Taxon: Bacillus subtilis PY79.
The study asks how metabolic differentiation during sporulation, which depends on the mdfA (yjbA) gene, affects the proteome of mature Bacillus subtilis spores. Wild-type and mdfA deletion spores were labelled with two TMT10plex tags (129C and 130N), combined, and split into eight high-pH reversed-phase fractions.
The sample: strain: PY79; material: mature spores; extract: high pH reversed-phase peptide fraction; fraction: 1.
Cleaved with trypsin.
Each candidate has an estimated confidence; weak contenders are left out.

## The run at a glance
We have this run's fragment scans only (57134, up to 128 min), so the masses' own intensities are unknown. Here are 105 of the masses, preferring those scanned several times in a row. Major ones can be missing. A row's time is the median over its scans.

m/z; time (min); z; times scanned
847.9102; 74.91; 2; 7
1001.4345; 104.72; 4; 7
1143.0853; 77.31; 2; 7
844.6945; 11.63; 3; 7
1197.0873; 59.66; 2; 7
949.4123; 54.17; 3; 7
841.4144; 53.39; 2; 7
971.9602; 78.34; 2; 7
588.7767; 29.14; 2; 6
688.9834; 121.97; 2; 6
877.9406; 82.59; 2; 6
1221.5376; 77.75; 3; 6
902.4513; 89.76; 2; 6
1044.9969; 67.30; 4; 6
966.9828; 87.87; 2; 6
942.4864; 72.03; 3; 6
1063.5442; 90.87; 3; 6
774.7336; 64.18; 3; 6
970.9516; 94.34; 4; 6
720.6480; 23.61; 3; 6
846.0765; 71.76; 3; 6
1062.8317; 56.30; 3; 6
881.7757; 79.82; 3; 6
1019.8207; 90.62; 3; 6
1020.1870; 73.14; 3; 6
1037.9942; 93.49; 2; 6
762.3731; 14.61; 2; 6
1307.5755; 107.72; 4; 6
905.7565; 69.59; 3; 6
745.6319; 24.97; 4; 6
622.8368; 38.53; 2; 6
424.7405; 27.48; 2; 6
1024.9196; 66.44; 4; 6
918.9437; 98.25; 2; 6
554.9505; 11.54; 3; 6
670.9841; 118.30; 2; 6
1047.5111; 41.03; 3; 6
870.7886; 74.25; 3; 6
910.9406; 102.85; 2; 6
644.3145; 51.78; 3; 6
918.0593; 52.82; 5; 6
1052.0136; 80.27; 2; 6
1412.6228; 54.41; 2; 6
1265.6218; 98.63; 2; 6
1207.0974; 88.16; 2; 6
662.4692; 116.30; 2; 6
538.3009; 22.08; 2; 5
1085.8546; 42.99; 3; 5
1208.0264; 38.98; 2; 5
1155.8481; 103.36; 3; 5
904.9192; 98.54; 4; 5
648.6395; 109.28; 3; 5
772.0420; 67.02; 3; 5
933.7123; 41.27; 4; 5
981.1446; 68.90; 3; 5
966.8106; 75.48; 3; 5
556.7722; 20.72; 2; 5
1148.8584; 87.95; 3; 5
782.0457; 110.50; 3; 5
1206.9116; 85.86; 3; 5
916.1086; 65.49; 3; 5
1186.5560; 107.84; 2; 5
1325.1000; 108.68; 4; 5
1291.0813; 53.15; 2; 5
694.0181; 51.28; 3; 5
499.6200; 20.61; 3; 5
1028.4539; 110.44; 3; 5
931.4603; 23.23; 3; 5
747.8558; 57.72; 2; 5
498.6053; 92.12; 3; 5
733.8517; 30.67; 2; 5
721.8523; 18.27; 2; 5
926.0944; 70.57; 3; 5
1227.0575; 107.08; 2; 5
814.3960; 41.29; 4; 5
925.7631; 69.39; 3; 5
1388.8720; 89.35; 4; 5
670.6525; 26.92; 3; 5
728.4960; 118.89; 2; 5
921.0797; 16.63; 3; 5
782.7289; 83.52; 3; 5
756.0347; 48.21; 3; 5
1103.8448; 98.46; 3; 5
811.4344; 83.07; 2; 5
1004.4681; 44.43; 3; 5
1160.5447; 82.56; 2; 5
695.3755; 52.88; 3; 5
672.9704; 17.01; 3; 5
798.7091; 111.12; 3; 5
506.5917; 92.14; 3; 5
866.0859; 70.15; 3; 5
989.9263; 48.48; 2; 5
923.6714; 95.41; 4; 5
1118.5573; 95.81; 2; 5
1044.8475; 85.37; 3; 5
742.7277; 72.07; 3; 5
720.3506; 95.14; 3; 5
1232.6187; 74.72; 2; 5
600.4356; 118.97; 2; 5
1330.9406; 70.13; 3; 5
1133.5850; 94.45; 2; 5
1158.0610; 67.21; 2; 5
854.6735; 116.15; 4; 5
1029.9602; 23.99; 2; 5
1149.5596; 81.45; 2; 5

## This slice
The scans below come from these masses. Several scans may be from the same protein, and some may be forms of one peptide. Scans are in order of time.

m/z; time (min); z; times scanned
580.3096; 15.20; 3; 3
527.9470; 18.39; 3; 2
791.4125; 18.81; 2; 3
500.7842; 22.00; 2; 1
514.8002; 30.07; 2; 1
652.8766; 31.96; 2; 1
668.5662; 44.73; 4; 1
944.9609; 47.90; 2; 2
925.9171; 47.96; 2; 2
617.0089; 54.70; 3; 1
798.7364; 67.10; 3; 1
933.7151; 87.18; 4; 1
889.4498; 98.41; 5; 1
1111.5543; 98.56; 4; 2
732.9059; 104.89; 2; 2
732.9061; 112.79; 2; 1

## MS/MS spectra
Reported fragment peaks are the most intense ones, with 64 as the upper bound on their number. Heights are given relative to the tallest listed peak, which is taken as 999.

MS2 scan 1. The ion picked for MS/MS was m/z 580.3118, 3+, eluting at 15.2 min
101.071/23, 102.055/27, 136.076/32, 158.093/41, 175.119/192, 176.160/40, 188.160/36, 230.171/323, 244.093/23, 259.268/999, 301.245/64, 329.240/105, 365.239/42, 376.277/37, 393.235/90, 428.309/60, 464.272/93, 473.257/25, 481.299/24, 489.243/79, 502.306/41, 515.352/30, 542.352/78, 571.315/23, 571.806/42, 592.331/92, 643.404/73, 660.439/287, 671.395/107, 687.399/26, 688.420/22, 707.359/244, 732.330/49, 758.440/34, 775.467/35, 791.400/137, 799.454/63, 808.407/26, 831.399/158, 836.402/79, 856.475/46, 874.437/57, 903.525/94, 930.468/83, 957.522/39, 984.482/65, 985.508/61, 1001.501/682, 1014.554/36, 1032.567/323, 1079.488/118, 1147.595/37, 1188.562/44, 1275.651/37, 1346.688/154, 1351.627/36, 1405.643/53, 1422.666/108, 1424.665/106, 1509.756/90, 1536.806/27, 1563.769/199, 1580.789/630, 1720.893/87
Best match: (tmt)-YAQN(deam)EQDQK(tmt)R, 99%
Peak identities: immonium Q (101.071) | immonium E (102.055) | immonium Y (136.076) | y1-NH3 (158.093) | y1 (175.119) | intact tag (230.171) | a1 (365.239) | b1 (393.235) | b2 (464.272) | y2-NH3 (515.352) | b3 (592.331) | y3 (660.439) | b4 (707.359) | y4-NH3 (758.440) | y4 (775.467) | a5 (808.407) | b5 (836.402) | y5 (903.525) | y6-H2O (1014.554) | y6 (1032.567) | b7 (1079.488) | y7 (1147.595) | y8 (1275.651) | y9 (1346.688)

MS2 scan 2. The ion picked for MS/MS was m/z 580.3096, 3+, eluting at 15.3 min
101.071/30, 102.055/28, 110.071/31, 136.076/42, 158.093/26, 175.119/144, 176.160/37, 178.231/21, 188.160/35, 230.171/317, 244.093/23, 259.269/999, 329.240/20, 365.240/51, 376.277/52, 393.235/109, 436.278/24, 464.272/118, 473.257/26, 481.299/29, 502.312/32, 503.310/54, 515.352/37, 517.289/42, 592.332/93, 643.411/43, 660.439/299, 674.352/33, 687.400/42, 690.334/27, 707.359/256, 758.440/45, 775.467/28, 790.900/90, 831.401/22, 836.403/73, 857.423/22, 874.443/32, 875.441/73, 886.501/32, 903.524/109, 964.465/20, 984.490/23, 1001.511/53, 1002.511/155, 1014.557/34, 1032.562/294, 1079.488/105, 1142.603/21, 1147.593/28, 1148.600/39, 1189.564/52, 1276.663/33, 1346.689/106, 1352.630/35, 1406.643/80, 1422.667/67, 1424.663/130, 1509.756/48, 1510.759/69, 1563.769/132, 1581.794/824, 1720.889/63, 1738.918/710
Same precursor as scan 1 and at about the same time. Shared peaks include scan 1's b7, y1, y3, y4, y5, y6, y7 and y9.
Best match: (tmt)-YAQN(deam)EQDQK(tmt)R, 99%
Peak identities: immonium Q (101.071) | immonium E (102.055) | immonium Y (136.076) | y1-NH3 (158.093) | y1 (175.119) | intact tag (230.171) | a1 (365.240) | b1 (393.235) | a2 (436.278) | b2 (464.272) | y2-NH3 (515.352) | b3 (592.332) | y3-NH3 (643.411) | y3 (660.439) | b4-NH3 (690.334) | b4 (707.359) | y4-NH3 (758.440) | y4 (775.467) | b5 (836.403) | y5-NH3 (886.501) | y5 (903.524) | b6 (964.465) | y6-H2O (1014.557) | y6 (1032.562) | b7 (1079.488) | y7 (1147.593) | y7 isotope (1148.600) | y9 (1346.689) | prec (1738.918)

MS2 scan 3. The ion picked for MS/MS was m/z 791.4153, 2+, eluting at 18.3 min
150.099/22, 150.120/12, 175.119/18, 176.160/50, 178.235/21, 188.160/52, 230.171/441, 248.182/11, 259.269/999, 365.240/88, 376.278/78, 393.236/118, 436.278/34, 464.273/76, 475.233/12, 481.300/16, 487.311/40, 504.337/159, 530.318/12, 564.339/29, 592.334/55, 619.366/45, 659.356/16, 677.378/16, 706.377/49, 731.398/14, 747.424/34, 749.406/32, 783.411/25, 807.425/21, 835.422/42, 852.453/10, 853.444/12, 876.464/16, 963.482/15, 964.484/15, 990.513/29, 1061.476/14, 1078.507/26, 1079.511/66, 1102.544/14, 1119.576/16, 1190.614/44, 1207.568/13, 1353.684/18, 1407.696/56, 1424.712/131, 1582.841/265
Relative to scan 2, this peptide measures about 157.09 Da lighter. Shared peaks include scan 2's b1, b2 and b3. Shifted by that mass: that scan's y7 to 990.513 (y6 here).
Best match: (tmt)-YAQNEQDQK(tmt), 99%
Peak identities: intact tag (230.171) | a1 (365.240) | y1 (376.278) | b1 (393.236) | a2 (436.278) | b2 (464.273) | y2-NH3 (487.311) | y2 (504.337) | a3 (564.339) | b3 (592.334) | y3 (619.366) | b4 (706.377) | y4 (747.424) | a5 (807.425) | b5 (835.422) | y5 (876.464) | b6 (963.482) | b6 isotope (964.484) | y6 (990.513) | b7-NH3 (1061.476) | b7 (1078.507)

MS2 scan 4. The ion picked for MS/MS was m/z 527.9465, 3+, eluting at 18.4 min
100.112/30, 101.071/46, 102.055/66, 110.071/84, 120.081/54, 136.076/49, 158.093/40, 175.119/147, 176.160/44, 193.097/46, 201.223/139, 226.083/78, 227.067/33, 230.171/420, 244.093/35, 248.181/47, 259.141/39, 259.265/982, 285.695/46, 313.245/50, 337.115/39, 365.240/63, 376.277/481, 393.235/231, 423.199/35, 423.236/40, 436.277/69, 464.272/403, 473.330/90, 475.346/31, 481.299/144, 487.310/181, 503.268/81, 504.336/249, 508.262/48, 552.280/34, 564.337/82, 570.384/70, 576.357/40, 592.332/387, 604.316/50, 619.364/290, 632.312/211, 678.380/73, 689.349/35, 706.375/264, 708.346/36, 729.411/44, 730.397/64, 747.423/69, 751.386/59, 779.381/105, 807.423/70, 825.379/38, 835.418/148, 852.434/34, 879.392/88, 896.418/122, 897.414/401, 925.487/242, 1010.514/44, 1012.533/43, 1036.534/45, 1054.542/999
Same neutral mass as scan 3, in a different charge state and at about the same time. Recurring here: that scan's b2, b3, b4, b5, y1, y2, y3 and y4.
Best match: (tmt)-YAQNEQDQK(tmt), 99%
Peak identities: immonium Q (101.071) | immonium E (102.055) | immonium Y (136.076) | intact tag (230.171) | a1 (365.240) | y1 (376.277) | b1 (393.235) | a2 (436.277) | b2 (464.272) | y2-NH3 (487.310) | y2 (504.336) | a3 (564.337) | b3 (592.332) | y3 (619.364) | a4 (678.380) | b4-NH3 (689.349) | b4 (706.375) | y4-H2O (729.411) | y4-NH3 (730.397) | y4 (747.423) | a5 (807.423) | b5 (835.418)
Probably co-isolated: (tmt)-GSEEFTR/2 at m/z 527.77, with y1 (175.119) | y3 (423.236) | b3 (503.268) | y4 (552.280) | b4 (632.312) | b5 (779.381)

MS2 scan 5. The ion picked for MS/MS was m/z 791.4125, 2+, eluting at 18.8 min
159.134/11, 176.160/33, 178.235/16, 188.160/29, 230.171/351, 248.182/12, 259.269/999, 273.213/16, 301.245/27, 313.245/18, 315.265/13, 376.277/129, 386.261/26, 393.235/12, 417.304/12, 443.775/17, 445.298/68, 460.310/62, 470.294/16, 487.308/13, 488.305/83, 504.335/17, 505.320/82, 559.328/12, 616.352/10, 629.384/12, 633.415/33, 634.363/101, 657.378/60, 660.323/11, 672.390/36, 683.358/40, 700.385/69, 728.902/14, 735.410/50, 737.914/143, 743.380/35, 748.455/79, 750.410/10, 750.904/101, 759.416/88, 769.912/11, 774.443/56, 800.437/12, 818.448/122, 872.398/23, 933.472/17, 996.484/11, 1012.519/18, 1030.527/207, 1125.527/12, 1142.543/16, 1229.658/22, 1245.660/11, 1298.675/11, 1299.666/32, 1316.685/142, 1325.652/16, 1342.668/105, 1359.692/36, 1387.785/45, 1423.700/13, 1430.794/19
The same precursor as scan 3. Shared peaks include that scan's b1, y1 and y2.
Best match: (tmt)-YAQNEQDQK(tmt), 90%
Peak identities: intact tag (230.171) | y1 (376.277) | b1 (393.235) | y2-NH3 (487.308) | y2 (504.335)

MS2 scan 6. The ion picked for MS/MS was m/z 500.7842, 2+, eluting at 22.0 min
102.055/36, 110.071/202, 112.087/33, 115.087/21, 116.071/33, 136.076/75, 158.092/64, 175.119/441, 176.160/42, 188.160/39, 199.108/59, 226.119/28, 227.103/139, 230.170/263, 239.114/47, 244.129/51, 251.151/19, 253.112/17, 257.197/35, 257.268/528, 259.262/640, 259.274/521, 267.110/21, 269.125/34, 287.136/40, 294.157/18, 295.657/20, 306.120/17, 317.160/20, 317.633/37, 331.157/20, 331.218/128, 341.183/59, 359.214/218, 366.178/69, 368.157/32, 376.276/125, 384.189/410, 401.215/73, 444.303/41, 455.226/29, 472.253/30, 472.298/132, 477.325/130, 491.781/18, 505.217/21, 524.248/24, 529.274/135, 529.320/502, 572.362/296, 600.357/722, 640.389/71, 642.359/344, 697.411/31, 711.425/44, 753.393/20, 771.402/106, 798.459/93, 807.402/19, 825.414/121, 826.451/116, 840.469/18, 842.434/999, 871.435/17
Best match: (tmt)-ELGAPER, 99%
Peak identities: immonium E (102.055) | immonium R-NH3 (112.087) | y1-NH3 (158.092) | y1 (175.119) | internal GAP (226.119) | intact tag (230.170) | y2-NH3 (287.136) | a1 (331.218) | b1 (359.214) | y3-NH3 (384.189) | y3 (401.215) | a2 (444.303) | y4-NH3 (455.226) | y4 (472.253) | b2 (472.298) | prec-H2O(2+) (491.781) | y5 (529.274) | b3 (529.320) | a4 (572.362) | b4 (600.357) | y6 (642.359) | b5 (697.411) | a6 (798.459) | b6 (826.451)

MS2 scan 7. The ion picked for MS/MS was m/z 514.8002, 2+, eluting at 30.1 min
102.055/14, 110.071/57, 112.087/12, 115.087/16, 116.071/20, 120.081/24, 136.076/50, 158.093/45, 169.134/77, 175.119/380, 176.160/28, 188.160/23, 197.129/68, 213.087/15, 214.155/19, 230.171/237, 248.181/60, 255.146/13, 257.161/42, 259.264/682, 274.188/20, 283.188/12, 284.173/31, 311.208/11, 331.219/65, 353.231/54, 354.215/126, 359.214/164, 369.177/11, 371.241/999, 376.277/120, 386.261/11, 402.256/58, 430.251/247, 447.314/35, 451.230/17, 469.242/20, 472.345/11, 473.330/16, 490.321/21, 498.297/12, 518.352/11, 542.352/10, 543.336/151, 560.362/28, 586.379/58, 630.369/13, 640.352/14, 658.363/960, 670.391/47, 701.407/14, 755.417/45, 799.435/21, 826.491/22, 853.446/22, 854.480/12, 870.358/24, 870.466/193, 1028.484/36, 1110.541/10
Best match: (tmt)-EAIDPVR, 99%
Peak identities: immonium E (102.055) | immonium R-NH3 (112.087) | y1-NH3 (158.093) | internal PV-CO (169.134) | y1 (175.119) | internal PV (197.129) | internal DP (213.087) | intact tag (230.171) | y2-NH3 (257.161) | y2 (274.188) | a1 (331.219) | y3-H2O (353.231) | y3-NH3 (354.215) | b1 (359.214) | y3 (371.241) | a2 (402.256) | b2 (430.251) | y4-NH3 (469.242) | b3 (543.336) | a4 (630.369) | b4-H2O (640.352) | b4 (658.363) | y6 (670.391) | b5 (755.417) | a6 (826.491) | b6 (854.480)

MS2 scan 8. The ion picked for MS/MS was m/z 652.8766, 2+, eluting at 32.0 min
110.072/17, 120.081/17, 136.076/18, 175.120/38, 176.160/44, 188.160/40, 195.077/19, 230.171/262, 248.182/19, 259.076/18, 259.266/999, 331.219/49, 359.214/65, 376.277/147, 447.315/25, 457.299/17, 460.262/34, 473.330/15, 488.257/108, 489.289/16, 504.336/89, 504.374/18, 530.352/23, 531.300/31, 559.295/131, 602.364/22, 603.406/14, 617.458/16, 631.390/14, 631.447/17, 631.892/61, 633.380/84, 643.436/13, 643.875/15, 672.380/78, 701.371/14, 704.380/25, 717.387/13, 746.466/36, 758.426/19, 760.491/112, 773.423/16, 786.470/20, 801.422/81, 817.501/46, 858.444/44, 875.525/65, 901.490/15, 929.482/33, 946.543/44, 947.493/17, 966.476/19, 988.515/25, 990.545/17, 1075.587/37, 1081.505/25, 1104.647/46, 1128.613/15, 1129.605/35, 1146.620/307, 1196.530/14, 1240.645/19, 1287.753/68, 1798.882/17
Best match: (tmt)-EEAIEGAK(tmt), 99%
Peak identities: intact tag (230.171) | a1 (331.219) | b1 (359.214) | y1 (376.277) | y2 (447.315) | a2 (460.262) | b2 (488.257) | y3 (504.336) | a3 (531.300) | b3 (559.295) | y4 (633.380) | prec-H2O(2+) (643.875) | b4 (672.380) | y5 (746.466) | a5 (773.423) | b5 (801.422) | y6 (817.501) | b6 (858.444) | a7 (901.490) | b7 (929.482) | y7 (946.543)

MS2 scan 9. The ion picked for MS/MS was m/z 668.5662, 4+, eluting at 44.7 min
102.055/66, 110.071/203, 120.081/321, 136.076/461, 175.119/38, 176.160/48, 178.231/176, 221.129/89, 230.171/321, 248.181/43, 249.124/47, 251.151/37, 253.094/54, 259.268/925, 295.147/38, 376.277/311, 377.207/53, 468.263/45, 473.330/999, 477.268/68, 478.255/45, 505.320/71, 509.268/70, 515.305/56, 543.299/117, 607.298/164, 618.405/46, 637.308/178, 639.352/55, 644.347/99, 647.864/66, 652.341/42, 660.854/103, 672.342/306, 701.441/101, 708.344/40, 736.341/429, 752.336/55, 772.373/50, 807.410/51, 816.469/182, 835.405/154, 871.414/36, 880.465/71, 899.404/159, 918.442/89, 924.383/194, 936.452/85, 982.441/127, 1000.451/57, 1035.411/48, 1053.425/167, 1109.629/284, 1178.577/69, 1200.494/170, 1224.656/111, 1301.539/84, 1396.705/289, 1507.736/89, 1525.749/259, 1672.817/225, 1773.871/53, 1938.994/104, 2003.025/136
Best match: (tmt)-M(ox)TEEYTFEGDDLRNHDPK(tmt), 90%
Peak identities: immonium E (102.055) | immonium H (110.071) | immonium F (120.081) | immonium Y (136.076) | intact tag (230.171) | y1 (376.277) | b1 (377.207) | y2 (473.330) | b2 (478.255) | b3-CH4SO (543.299) | b3 (607.298) | y9-H2O(2+) (660.854) | b4-CH4SO (672.342) | a4 (708.344) | b4 (736.341) | b5-CH4SO (835.405) | a5 (871.414) | b5 (899.404) | b6-CH4SO (936.452) | b6-H2O (982.441) | b6 (1000.451) | y11-NH3 (1507.736)

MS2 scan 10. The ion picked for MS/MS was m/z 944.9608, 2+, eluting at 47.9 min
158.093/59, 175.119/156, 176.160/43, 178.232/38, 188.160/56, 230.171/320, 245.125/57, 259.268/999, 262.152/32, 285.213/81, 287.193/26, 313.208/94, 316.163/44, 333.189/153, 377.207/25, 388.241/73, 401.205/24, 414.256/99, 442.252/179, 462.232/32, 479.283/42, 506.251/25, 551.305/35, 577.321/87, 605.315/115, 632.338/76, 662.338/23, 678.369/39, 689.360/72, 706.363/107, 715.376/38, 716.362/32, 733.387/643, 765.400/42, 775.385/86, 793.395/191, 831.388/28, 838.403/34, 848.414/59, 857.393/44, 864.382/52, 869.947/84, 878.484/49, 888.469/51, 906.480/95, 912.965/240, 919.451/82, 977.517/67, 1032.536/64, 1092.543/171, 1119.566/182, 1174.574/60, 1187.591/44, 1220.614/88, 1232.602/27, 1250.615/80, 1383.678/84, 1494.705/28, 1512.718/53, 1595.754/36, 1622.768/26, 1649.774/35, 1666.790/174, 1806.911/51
Best match: (tmt)-M(ox)EYTSIADTGIEASR, 99%
Peak identities: y1-NH3 (158.093) | y1 (175.119) | intact tag (230.171) | y2-NH3 (245.125) | y2 (262.152) | y3-NH3 (316.163) | y3 (333.189) | b1 (377.207) | internal IADT (401.205) | b2-CH4SO (442.252) | y4 (462.232) | b2 (506.251) | b3-CH4SO (605.315) | y6 (632.338) | b4-CH4SO (706.363) | y7-H2O (715.376) | y7-NH3 (716.362) | y7 (733.387) | b5-CH4SO (793.395) | y8-NH3 (831.388) | y8 (848.414) | b5 (857.393) | b6-CH4SO (906.480) | prec-CH4SO(2+) (912.965) | y9 (919.451) | b7-CH4SO (977.517) | y10 (1032.536) | b8-CH4SO (1092.543) | y11 (1119.566) | y12 (1220.614) | b10-CH4SO (1250.615) | y13 (1383.678) | y14-H2O (1494.705) | y14 (1512.718)

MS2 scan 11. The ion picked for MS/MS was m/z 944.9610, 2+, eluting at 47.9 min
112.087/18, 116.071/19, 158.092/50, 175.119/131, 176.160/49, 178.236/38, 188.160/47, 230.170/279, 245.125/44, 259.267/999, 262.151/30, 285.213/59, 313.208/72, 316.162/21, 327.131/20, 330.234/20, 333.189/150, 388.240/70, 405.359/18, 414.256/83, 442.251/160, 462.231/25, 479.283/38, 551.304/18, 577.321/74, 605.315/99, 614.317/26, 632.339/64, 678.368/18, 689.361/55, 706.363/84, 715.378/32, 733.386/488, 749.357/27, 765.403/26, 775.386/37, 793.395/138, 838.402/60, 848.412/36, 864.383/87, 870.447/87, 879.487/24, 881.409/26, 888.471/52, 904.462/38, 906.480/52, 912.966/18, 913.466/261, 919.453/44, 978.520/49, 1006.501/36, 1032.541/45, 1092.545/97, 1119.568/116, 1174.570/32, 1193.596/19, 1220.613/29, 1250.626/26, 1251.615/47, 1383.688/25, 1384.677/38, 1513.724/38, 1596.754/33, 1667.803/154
Same precursor as scan 10 and at about the same time. Recurring here: scan 10's y6, y7, y8, y9, y10, y11, y12 and y13.
Best match: (tmt)-M(ox)EYTSIADTGIEASR, 99%
Peak identities: immonium R-NH3 (112.087) | y1-NH3 (158.092) | y1 (175.119) | intact tag (230.170) | y2-NH3 (245.125) | y2 (262.151) | y3-NH3 (316.162) | y3 (333.189) | b2-CH4SO (442.251) | y4 (462.231) | b3-CH4SO (605.315) | y6 (632.339) | b4-CH4SO (706.363) | y7-H2O (715.378) | y7 (733.386) | b5-CH4SO (793.395) | y8 (848.412) | b6-CH4SO (906.480) | prec-CH4SO(2+) (912.966) | y9 (919.453) | y10 (1032.541) | b8-CH4SO (1092.545) | y11 (1119.568) | b9-CH4SO (1193.596) | y12 (1220.613) | y13 (1383.688)

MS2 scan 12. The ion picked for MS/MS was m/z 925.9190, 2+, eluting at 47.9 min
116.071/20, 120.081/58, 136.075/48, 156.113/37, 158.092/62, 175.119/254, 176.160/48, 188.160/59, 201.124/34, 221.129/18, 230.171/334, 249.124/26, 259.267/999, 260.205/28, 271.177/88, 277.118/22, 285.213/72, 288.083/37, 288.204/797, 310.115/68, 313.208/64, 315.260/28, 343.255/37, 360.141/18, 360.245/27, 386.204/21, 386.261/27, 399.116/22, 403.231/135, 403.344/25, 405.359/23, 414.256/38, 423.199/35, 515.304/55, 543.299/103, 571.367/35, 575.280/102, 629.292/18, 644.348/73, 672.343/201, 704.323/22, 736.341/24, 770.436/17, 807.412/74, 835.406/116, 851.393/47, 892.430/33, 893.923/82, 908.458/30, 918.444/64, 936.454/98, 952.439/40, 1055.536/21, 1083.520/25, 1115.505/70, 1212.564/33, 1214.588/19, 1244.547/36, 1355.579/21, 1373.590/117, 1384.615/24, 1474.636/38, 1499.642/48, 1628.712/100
Best match: (tmt)-M(ox)TEEYTFEGDDLR, 99%
Peak identities: immonium F (120.081) | immonium Y (136.075) | y1-NH3 (158.092) | y1 (175.119) | intact tag (230.171) | y2-NH3 (271.177) | internal GDD (288.083) | y2 (288.204) | internal TEE (360.141) | y3-NH3 (386.204) | y3 (403.231) | b2-CH4SO (414.256) | b3-CH4SO (543.299) | y5 (575.280) | b4-CH4SO (672.343) | y6 (704.323) | b4 (736.341) | b5-CH4SO (835.406) | y7 (851.393) | prec-CH4SO(2+) (893.923) | b6-CH4SO (936.454) | y8 (952.439) | b7-CH4SO (1083.520) | y9 (1115.505) | b8-CH4SO (1212.564) | y10 (1244.547) | y11-H2O (1355.579) | y11 (1373.590) | b10-CH4SO (1384.615) | y12 (1474.636) | b11-CH4SO (1499.642)

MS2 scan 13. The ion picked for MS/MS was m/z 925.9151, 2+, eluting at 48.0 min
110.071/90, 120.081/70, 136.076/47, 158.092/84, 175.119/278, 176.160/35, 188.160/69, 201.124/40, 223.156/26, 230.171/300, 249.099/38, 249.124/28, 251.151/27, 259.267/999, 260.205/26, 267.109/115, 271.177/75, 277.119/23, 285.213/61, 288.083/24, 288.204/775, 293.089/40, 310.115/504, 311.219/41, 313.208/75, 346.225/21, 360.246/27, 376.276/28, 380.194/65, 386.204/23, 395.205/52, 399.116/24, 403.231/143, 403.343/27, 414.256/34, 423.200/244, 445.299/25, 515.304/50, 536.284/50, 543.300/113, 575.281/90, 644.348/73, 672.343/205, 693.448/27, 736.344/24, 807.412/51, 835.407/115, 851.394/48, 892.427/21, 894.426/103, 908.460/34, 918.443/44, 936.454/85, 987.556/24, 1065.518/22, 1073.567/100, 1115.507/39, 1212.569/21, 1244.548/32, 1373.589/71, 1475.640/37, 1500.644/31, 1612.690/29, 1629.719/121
The same precursor as scan 12 and at about the same time. Recurring here: scan 12's y1, y2, y3, y5, y7, y9, y10 and y11.
Best match: (tmt)-M(ox)TEEYTFEGDDLR, 99%
Peak identities: immonium F (120.081) | immonium Y (136.076) | y1-NH3 (158.092) | y1 (175.119) | intact tag (230.171) | y2-NH3 (271.177) | internal GDD (288.083) | y2 (288.204) | y3-NH3 (386.204) | y3 (403.231) | b2-CH4SO (414.256) | b3-CH4SO (543.300) | y5 (575.281) | b4-CH4SO (672.343) | b4 (736.344) | b5-CH4SO (835.407) | y7 (851.394) | b6-CH4SO (936.454) | y9 (1115.507) | b8-CH4SO (1212.569) | y10 (1244.548) | y11 (1373.589)

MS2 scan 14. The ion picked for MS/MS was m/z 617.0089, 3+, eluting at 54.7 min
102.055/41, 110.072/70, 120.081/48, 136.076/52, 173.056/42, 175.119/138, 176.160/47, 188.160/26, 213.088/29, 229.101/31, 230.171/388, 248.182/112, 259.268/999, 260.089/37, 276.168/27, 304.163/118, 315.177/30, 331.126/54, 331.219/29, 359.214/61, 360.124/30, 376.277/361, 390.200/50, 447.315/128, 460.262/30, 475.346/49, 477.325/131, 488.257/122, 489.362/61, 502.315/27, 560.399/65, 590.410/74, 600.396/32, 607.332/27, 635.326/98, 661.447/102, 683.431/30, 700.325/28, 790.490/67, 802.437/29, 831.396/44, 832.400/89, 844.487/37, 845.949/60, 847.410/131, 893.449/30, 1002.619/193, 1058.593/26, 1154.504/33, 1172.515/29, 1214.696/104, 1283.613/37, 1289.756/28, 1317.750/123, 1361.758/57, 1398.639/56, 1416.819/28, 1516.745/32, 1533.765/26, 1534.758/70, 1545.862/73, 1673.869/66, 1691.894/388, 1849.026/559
Best match: (tmt)-EEFPDLK(tmt)VEER, 99%
Peak identities: immonium E (102.055) | immonium F (120.081) | y1 (175.119) | intact tag (230.171) | y2 (304.163) | a1 (331.219) | b1 (359.214) | a2 (460.262) | b2 (488.257) | a3 (607.332) | b3 (635.326) | internal PDLK(tmt) (683.431) | b5 (847.410) | y6 (1002.619) | y8 (1214.696) | a7 (1289.756) | b7 (1317.750) | y9 (1361.758) | b8 (1416.819) | b9 (1545.862) | prec (1849.026)

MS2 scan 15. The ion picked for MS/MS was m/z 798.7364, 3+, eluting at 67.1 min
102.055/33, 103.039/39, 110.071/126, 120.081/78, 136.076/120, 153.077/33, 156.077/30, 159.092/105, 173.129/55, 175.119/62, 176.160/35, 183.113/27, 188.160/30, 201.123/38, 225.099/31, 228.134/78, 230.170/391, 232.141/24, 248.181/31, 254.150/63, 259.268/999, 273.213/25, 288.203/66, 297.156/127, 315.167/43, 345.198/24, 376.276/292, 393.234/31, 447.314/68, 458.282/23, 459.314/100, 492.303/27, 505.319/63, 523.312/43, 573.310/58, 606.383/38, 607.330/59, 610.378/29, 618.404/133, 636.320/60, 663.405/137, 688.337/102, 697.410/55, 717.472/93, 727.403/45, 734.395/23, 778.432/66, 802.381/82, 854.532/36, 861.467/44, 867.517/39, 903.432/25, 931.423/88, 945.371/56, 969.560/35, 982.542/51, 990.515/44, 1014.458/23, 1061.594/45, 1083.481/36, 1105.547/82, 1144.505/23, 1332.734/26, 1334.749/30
Best match: (tmt)-DLDDNEM(ox)SFLN(deam)HVLEK(tmt), 85%
Peak identities: immonium E (102.055) | immonium H (110.071) | immonium F (120.081) | intact tag (230.170) | b1 (345.198) | y1 (376.276) | b2 (458.282) | y2 (505.319) | b3 (573.310) | y3 (618.404) | b4 (688.337) | y4 (717.472) | b5 (802.381) | y5 (854.532) | a6 (903.432) | b6 (931.423) | y6 (969.560) | b7-CH4SO (1014.458)

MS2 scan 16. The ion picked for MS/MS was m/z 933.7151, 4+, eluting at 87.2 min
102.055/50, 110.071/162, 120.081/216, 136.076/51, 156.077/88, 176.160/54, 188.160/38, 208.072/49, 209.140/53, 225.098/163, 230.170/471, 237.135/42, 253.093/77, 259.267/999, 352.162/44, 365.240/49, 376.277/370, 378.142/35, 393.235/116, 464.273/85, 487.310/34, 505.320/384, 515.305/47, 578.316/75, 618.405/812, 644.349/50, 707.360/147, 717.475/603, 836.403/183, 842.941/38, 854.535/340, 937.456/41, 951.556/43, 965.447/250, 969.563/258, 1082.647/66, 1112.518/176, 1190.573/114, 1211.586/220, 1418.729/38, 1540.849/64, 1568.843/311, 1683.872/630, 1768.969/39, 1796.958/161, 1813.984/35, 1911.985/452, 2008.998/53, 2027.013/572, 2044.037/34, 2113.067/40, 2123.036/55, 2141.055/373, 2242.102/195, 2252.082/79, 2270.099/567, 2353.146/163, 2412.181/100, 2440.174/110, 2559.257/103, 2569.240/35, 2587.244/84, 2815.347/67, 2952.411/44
Against scan 15, this peptide measures about 1337.64 Da heavier. Shared peaks include scan 15's y1, y2, y3, y4 and y5.
Best match: (tmt)-YANEEEFVK(tmt)DLDDNEM(ox)SFLNHVLEK(tmt), 90%
Peak identities: immonium E (102.055) | immonium H (110.071) | immonium F (120.081) | immonium Y (136.076) | internal HV-CO (209.140) | intact tag (230.170) | internal HV (237.135) | a1 (365.240) | y1 (376.277) | b1 (393.235) | b2 (464.273) | y2-H2O (487.310) | y2 (505.320) | b3 (578.316) | y3 (618.405) | b4 (707.360) | y4 (717.475) | b5 (836.403) | y5 (854.535) | a6 (937.456) | y6-NH3 (951.556) | b6 (965.447) | b7 (1112.518) | b8 (1211.586) | a9 (1540.849) | b9 (1568.843) | b10 (1683.872) | a11 (1768.969) | b11 (1796.958) | b12 (1911.985) | b13-H2O (2008.998) | b13 (2027.013) | a14 (2113.067) | b14-H2O (2123.036) | b14 (2141.055) | a15 (2242.102) | b15-H2O (2252.082) | b15 (2270.099) | b16-CH4SO (2353.146) | b17-CH4SO (2440.174) | b18-CH4SO (2587.244)

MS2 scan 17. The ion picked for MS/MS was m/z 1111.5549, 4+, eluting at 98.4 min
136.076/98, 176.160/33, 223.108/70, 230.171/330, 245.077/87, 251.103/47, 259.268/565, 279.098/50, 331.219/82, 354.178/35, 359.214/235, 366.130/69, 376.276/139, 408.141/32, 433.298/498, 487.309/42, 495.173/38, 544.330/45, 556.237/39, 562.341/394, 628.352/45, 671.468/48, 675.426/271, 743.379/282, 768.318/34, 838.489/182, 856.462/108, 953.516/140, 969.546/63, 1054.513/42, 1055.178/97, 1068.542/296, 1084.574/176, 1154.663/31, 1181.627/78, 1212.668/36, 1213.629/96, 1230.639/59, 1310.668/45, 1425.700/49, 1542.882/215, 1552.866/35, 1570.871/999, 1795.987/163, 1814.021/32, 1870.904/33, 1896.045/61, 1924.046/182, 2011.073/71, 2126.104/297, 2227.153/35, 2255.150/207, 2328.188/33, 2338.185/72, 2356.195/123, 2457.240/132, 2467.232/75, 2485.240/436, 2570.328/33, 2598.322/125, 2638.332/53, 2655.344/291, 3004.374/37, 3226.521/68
Best match: (tmt)-EPTADLLDEK(tmt)PQQSDETELGISYDEIDDYLEGK(tmt), 99%
Peak identities: immonium Y (136.076) | internal SY-CO (223.108) | intact tag (230.171) | internal DE (245.077) | internal SY (251.103) | internal YD (279.098) | a1 (331.219) | internal PQQ (354.178) | b1 (359.214) | internal SYD (366.130) | y1 (376.276) | internal YDE (408.141) | y2 (433.298) | internal EK(tmt) (487.309) | internal SYDE (495.173) | y3-H2O (544.330) | internal PQQSD (556.237) | y3 (562.341) | b4 (628.352) | y4 (675.426) | b5 (743.379) | y5 (838.489) | b6 (856.462) | y6 (953.516) | b7 (969.546) | y7 (1068.542) | b8 (1084.574) | y8 (1181.627) | y9 (1310.668) | y10 (1425.700) | a10 (1542.882) | b10-H2O (1552.866) | b10 (1570.871) | b12 (1795.987) | a13 (1896.045) | b13 (1924.046) | b14 (2011.073) | b15 (2126.104) | a16 (2227.153) | b16 (2255.150) | a17 (2328.188) | b17-H2O (2338.185) | b17 (2356.195) | a18 (2457.240) | b18-H2O (2467.232) | b18 (2485.240) | a19 (2570.328) | b19 (2598.322) | b20-NH3 (2638.332) | b20 (2655.344)

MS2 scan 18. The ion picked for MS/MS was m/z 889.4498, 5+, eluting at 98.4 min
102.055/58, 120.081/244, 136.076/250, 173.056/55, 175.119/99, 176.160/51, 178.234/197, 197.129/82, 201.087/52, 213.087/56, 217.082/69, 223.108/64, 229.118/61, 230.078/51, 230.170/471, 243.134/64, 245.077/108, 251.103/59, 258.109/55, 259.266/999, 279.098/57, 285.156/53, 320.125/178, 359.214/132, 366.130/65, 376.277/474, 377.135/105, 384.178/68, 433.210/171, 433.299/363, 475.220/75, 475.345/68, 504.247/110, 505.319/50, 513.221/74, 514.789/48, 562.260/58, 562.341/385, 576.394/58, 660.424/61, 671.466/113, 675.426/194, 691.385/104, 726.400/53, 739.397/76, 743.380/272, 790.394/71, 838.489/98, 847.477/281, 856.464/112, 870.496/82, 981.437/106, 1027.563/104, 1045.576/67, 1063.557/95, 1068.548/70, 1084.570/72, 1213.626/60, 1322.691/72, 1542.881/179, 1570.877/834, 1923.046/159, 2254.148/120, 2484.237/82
Same neutral mass as scan 17, at another charge and at about the same time. Recurring here: scan 17's b8, b10, y1, y2, y3, y4, y5 and y7.
Best match: (tmt)-EPTADLLDEK(tmt)PQQSDETELGISYDEIDDYLEGK(tmt), 90%
Peak identities: immonium E (102.055) | immonium Y (136.076) | intact tag (230.170) | b1 (359.214) | internal SYD (366.130) | y1 (376.277) | y2 (433.299) | y3 (562.341) | y4 (675.426) | b5 (743.380) | y5 (838.489) | b6 (856.464) | b15(2+) (1063.557) | y7 (1068.548) | b8 (1084.570) | b9 (1213.626) | a10 (1542.881) | b10 (1570.877)

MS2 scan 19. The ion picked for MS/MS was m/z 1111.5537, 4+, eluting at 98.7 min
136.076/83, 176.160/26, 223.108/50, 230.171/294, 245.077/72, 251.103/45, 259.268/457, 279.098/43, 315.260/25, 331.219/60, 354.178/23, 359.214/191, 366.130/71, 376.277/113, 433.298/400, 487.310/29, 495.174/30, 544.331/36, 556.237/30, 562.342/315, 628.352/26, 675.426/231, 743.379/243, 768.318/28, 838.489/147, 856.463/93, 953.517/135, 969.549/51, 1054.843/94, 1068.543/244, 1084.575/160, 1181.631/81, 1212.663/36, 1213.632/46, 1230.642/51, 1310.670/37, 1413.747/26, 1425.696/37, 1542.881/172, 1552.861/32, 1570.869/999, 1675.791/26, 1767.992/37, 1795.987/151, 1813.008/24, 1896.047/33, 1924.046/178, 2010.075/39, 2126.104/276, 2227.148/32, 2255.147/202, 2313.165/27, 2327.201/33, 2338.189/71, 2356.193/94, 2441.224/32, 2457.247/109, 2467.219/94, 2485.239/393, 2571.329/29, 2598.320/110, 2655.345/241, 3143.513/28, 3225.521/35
The same precursor as scan 17 and at about the same time. Recurring here: scan 17's y3, y4, y5, y6, y7, y8, y9 and y10.
Best match: (tmt)-EPTADLLDEK(tmt)PQQSDETELGISYDEIDDYLEGK(tmt), 99%
Peak identities: immonium Y (136.076) | internal SY-CO (223.108) | intact tag (230.171) | internal DE (245.077) | internal SY (251.103) | internal YD (279.098) | a1 (331.219) | internal PQQ (354.178) | b1 (359.214) | internal SYD (366.130) | y1 (376.277) | y2 (433.298) | internal EK(tmt) (487.310) | internal SYDE (495.174) | y3-H2O (544.331) | internal PQQSD (556.237) | y3 (562.342) | b4 (628.352) | y4 (675.426) | b5 (743.379) | y5 (838.489) | b6 (856.463) | y6 (953.517) | b7 (969.549) | y7 (1068.543) | b8 (1084.575) | y8 (1181.631) | y9 (1310.670) | y10 (1425.696) | a10 (1542.881) | b10-H2O (1552.861) | b10 (1570.869) | y12 (1675.791) | a12 (1767.992) | b12 (1795.987) | a13 (1896.047) | b13 (1924.046) | b15 (2126.104) | a16 (2227.148) | b16 (2255.147) | b17-H2O (2338.189) | b17 (2356.193) | a18 (2457.247) | b18-H2O (2467.219) | b18 (2485.239) | b19 (2598.320) | b20 (2655.345)

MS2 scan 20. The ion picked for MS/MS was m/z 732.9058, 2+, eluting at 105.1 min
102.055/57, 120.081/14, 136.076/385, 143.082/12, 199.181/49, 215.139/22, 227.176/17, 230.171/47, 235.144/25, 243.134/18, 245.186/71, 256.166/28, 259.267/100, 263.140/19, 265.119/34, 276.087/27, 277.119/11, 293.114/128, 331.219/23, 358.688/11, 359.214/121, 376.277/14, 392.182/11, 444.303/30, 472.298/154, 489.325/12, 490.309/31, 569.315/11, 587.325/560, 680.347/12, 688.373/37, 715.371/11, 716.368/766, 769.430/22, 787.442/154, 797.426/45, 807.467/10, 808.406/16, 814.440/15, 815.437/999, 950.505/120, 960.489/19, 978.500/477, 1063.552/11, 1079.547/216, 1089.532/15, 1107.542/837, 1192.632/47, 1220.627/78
Best match: (tmt)-ELN(deam)EVYELLL, 99%
Peak identities: immonium E (102.055) | immonium Y (136.076) | internal EL-CO (215.139) | y2-H2O (227.176) | intact tag (230.171) | internal VY-CO (235.144) | internal EL (243.134) | y2 (245.186) | internal VY (263.140) | internal YE-CO (265.119) | internal YE (293.114) | a1 (331.219) | b1 (359.214) | internal EVY (392.182) | a2 (444.303) | b2 (472.298) | b3-H2O (569.315) | b3 (587.325) | a4 (688.373) | b4 (716.368) | a5 (787.442) | b5-H2O (797.426) | b5 (815.437) | a6 (950.505) | b6-H2O (960.489) | b6 (978.500) | a7 (1079.547) | b7-H2O (1089.532) | b7 (1107.542) | a8 (1192.632) | b8 (1220.627)

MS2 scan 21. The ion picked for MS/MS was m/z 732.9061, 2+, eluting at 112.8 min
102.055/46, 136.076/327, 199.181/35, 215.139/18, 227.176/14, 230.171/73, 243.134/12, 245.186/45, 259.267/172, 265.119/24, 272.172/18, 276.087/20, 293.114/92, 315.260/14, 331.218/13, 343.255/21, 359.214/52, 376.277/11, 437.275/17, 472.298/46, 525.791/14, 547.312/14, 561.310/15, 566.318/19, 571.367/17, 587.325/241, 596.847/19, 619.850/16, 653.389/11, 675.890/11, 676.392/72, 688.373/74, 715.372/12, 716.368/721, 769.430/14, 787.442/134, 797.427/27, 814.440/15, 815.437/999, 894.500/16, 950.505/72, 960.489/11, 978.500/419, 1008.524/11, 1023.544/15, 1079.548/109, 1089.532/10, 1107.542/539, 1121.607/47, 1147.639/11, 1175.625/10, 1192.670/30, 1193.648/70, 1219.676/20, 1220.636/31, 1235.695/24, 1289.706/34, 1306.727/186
The same precursor as scan 20, but 8 min later. Shared peaks include that scan's b2, b3, b4, b5, b6, b7, b8 and y2.
Best match: (tmt)-ELN(deam)EVYELLL, 99%
Peak identities: immonium E (102.055) | immonium Y (136.076) | internal EL-CO (215.139) | y2-H2O (227.176) | intact tag (230.171) | internal EL (243.134) | y2 (245.186) | internal YE-CO (265.119) | internal YE (293.114) | a1 (331.218) | b1 (359.214) | b2 (472.298) | b3 (587.325) | a4 (688.373) | b4 (716.368) | a5 (787.442) | b5-H2O (797.427) | b5 (815.437) | a6 (950.505) | b6-H2O (960.489) | b6 (978.500) | a7 (1079.548) | b7-H2O (1089.532) | b7 (1107.542) | b8 (1220.636)

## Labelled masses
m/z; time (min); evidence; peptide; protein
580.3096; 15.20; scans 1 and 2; (tmt)-YAQN(deam)EQDQK(tmt)R; csgA
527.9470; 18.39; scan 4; (tmt)-YAQNEQDQK(tmt); csgA
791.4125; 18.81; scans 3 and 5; (tmt)-YAQNEQDQK(tmt); csgA
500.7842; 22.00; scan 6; (tmt)-ELGAPER; nadE
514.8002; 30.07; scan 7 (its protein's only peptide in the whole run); (tmt)-EAIDPVR; coaBC (rests on one peptide)
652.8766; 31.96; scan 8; (tmt)-EEAIEGAK(tmt); ydcI
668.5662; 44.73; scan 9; (tmt)-M(ox)TEEYTFEGDDLRNHDPK(tmt); yhdN
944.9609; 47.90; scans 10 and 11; (tmt)-M(ox)EYTSIADTGIEASR; yhdN
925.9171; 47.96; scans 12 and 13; (tmt)-M(ox)TEEYTFEGDDLR; yhdN
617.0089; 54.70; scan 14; (tmt)-EEFPDLK(tmt)VEER; ydcI
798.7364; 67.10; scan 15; (tmt)-DLDDNEM(ox)SFLN(deam)HVLEK(tmt); csgA
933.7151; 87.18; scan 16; (tmt)-YANEEEFVK(tmt)DLDDNEM(ox)SFLNHVLEK(tmt); csgA
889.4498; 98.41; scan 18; (tmt)-EPTADLLDEK(tmt)PQQSDETELGISYDEIDDYLEGK(tmt); nadE
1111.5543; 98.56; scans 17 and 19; (tmt)-EPTADLLDEK(tmt)PQQSDETELGISYDEIDDYLEGK(tmt); nadE
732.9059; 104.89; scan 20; (tmt)-ELN(deam)EVYELLL; csgA
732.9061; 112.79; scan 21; (tmt)-ELN(deam)EVYELLL; csgA

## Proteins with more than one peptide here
- Scans 1, 2, 3, 4, 5, 15, 16, 20 and 21: 5 peptides of Sigma-G-dependent sporulation-specific SASP protein (csgA, P54379). These scans cover residues 33-57, 61-70 and 73-82 of its 82 residues.
- Scans 6, 17, 18 and 19: 2 peptides of NH(3)-dependent NAD(+) synthetase (nadE, P08164). These scans cover residues 196-202 and 207-239 of its 272 residues.
- Scans 8 and 14: 2 peptides of Uncharacterized protein YdcI (ydcI, O31489). These scans cover residues 158-165 and 426-436 of its 719 residues.
- Scans 9, 10, 11, 12 and 13: 3 peptides of Aldo-keto reductase YhdN (yhdN, P80874). These scans cover residues 1-15 and 215-232 of its 331 residues.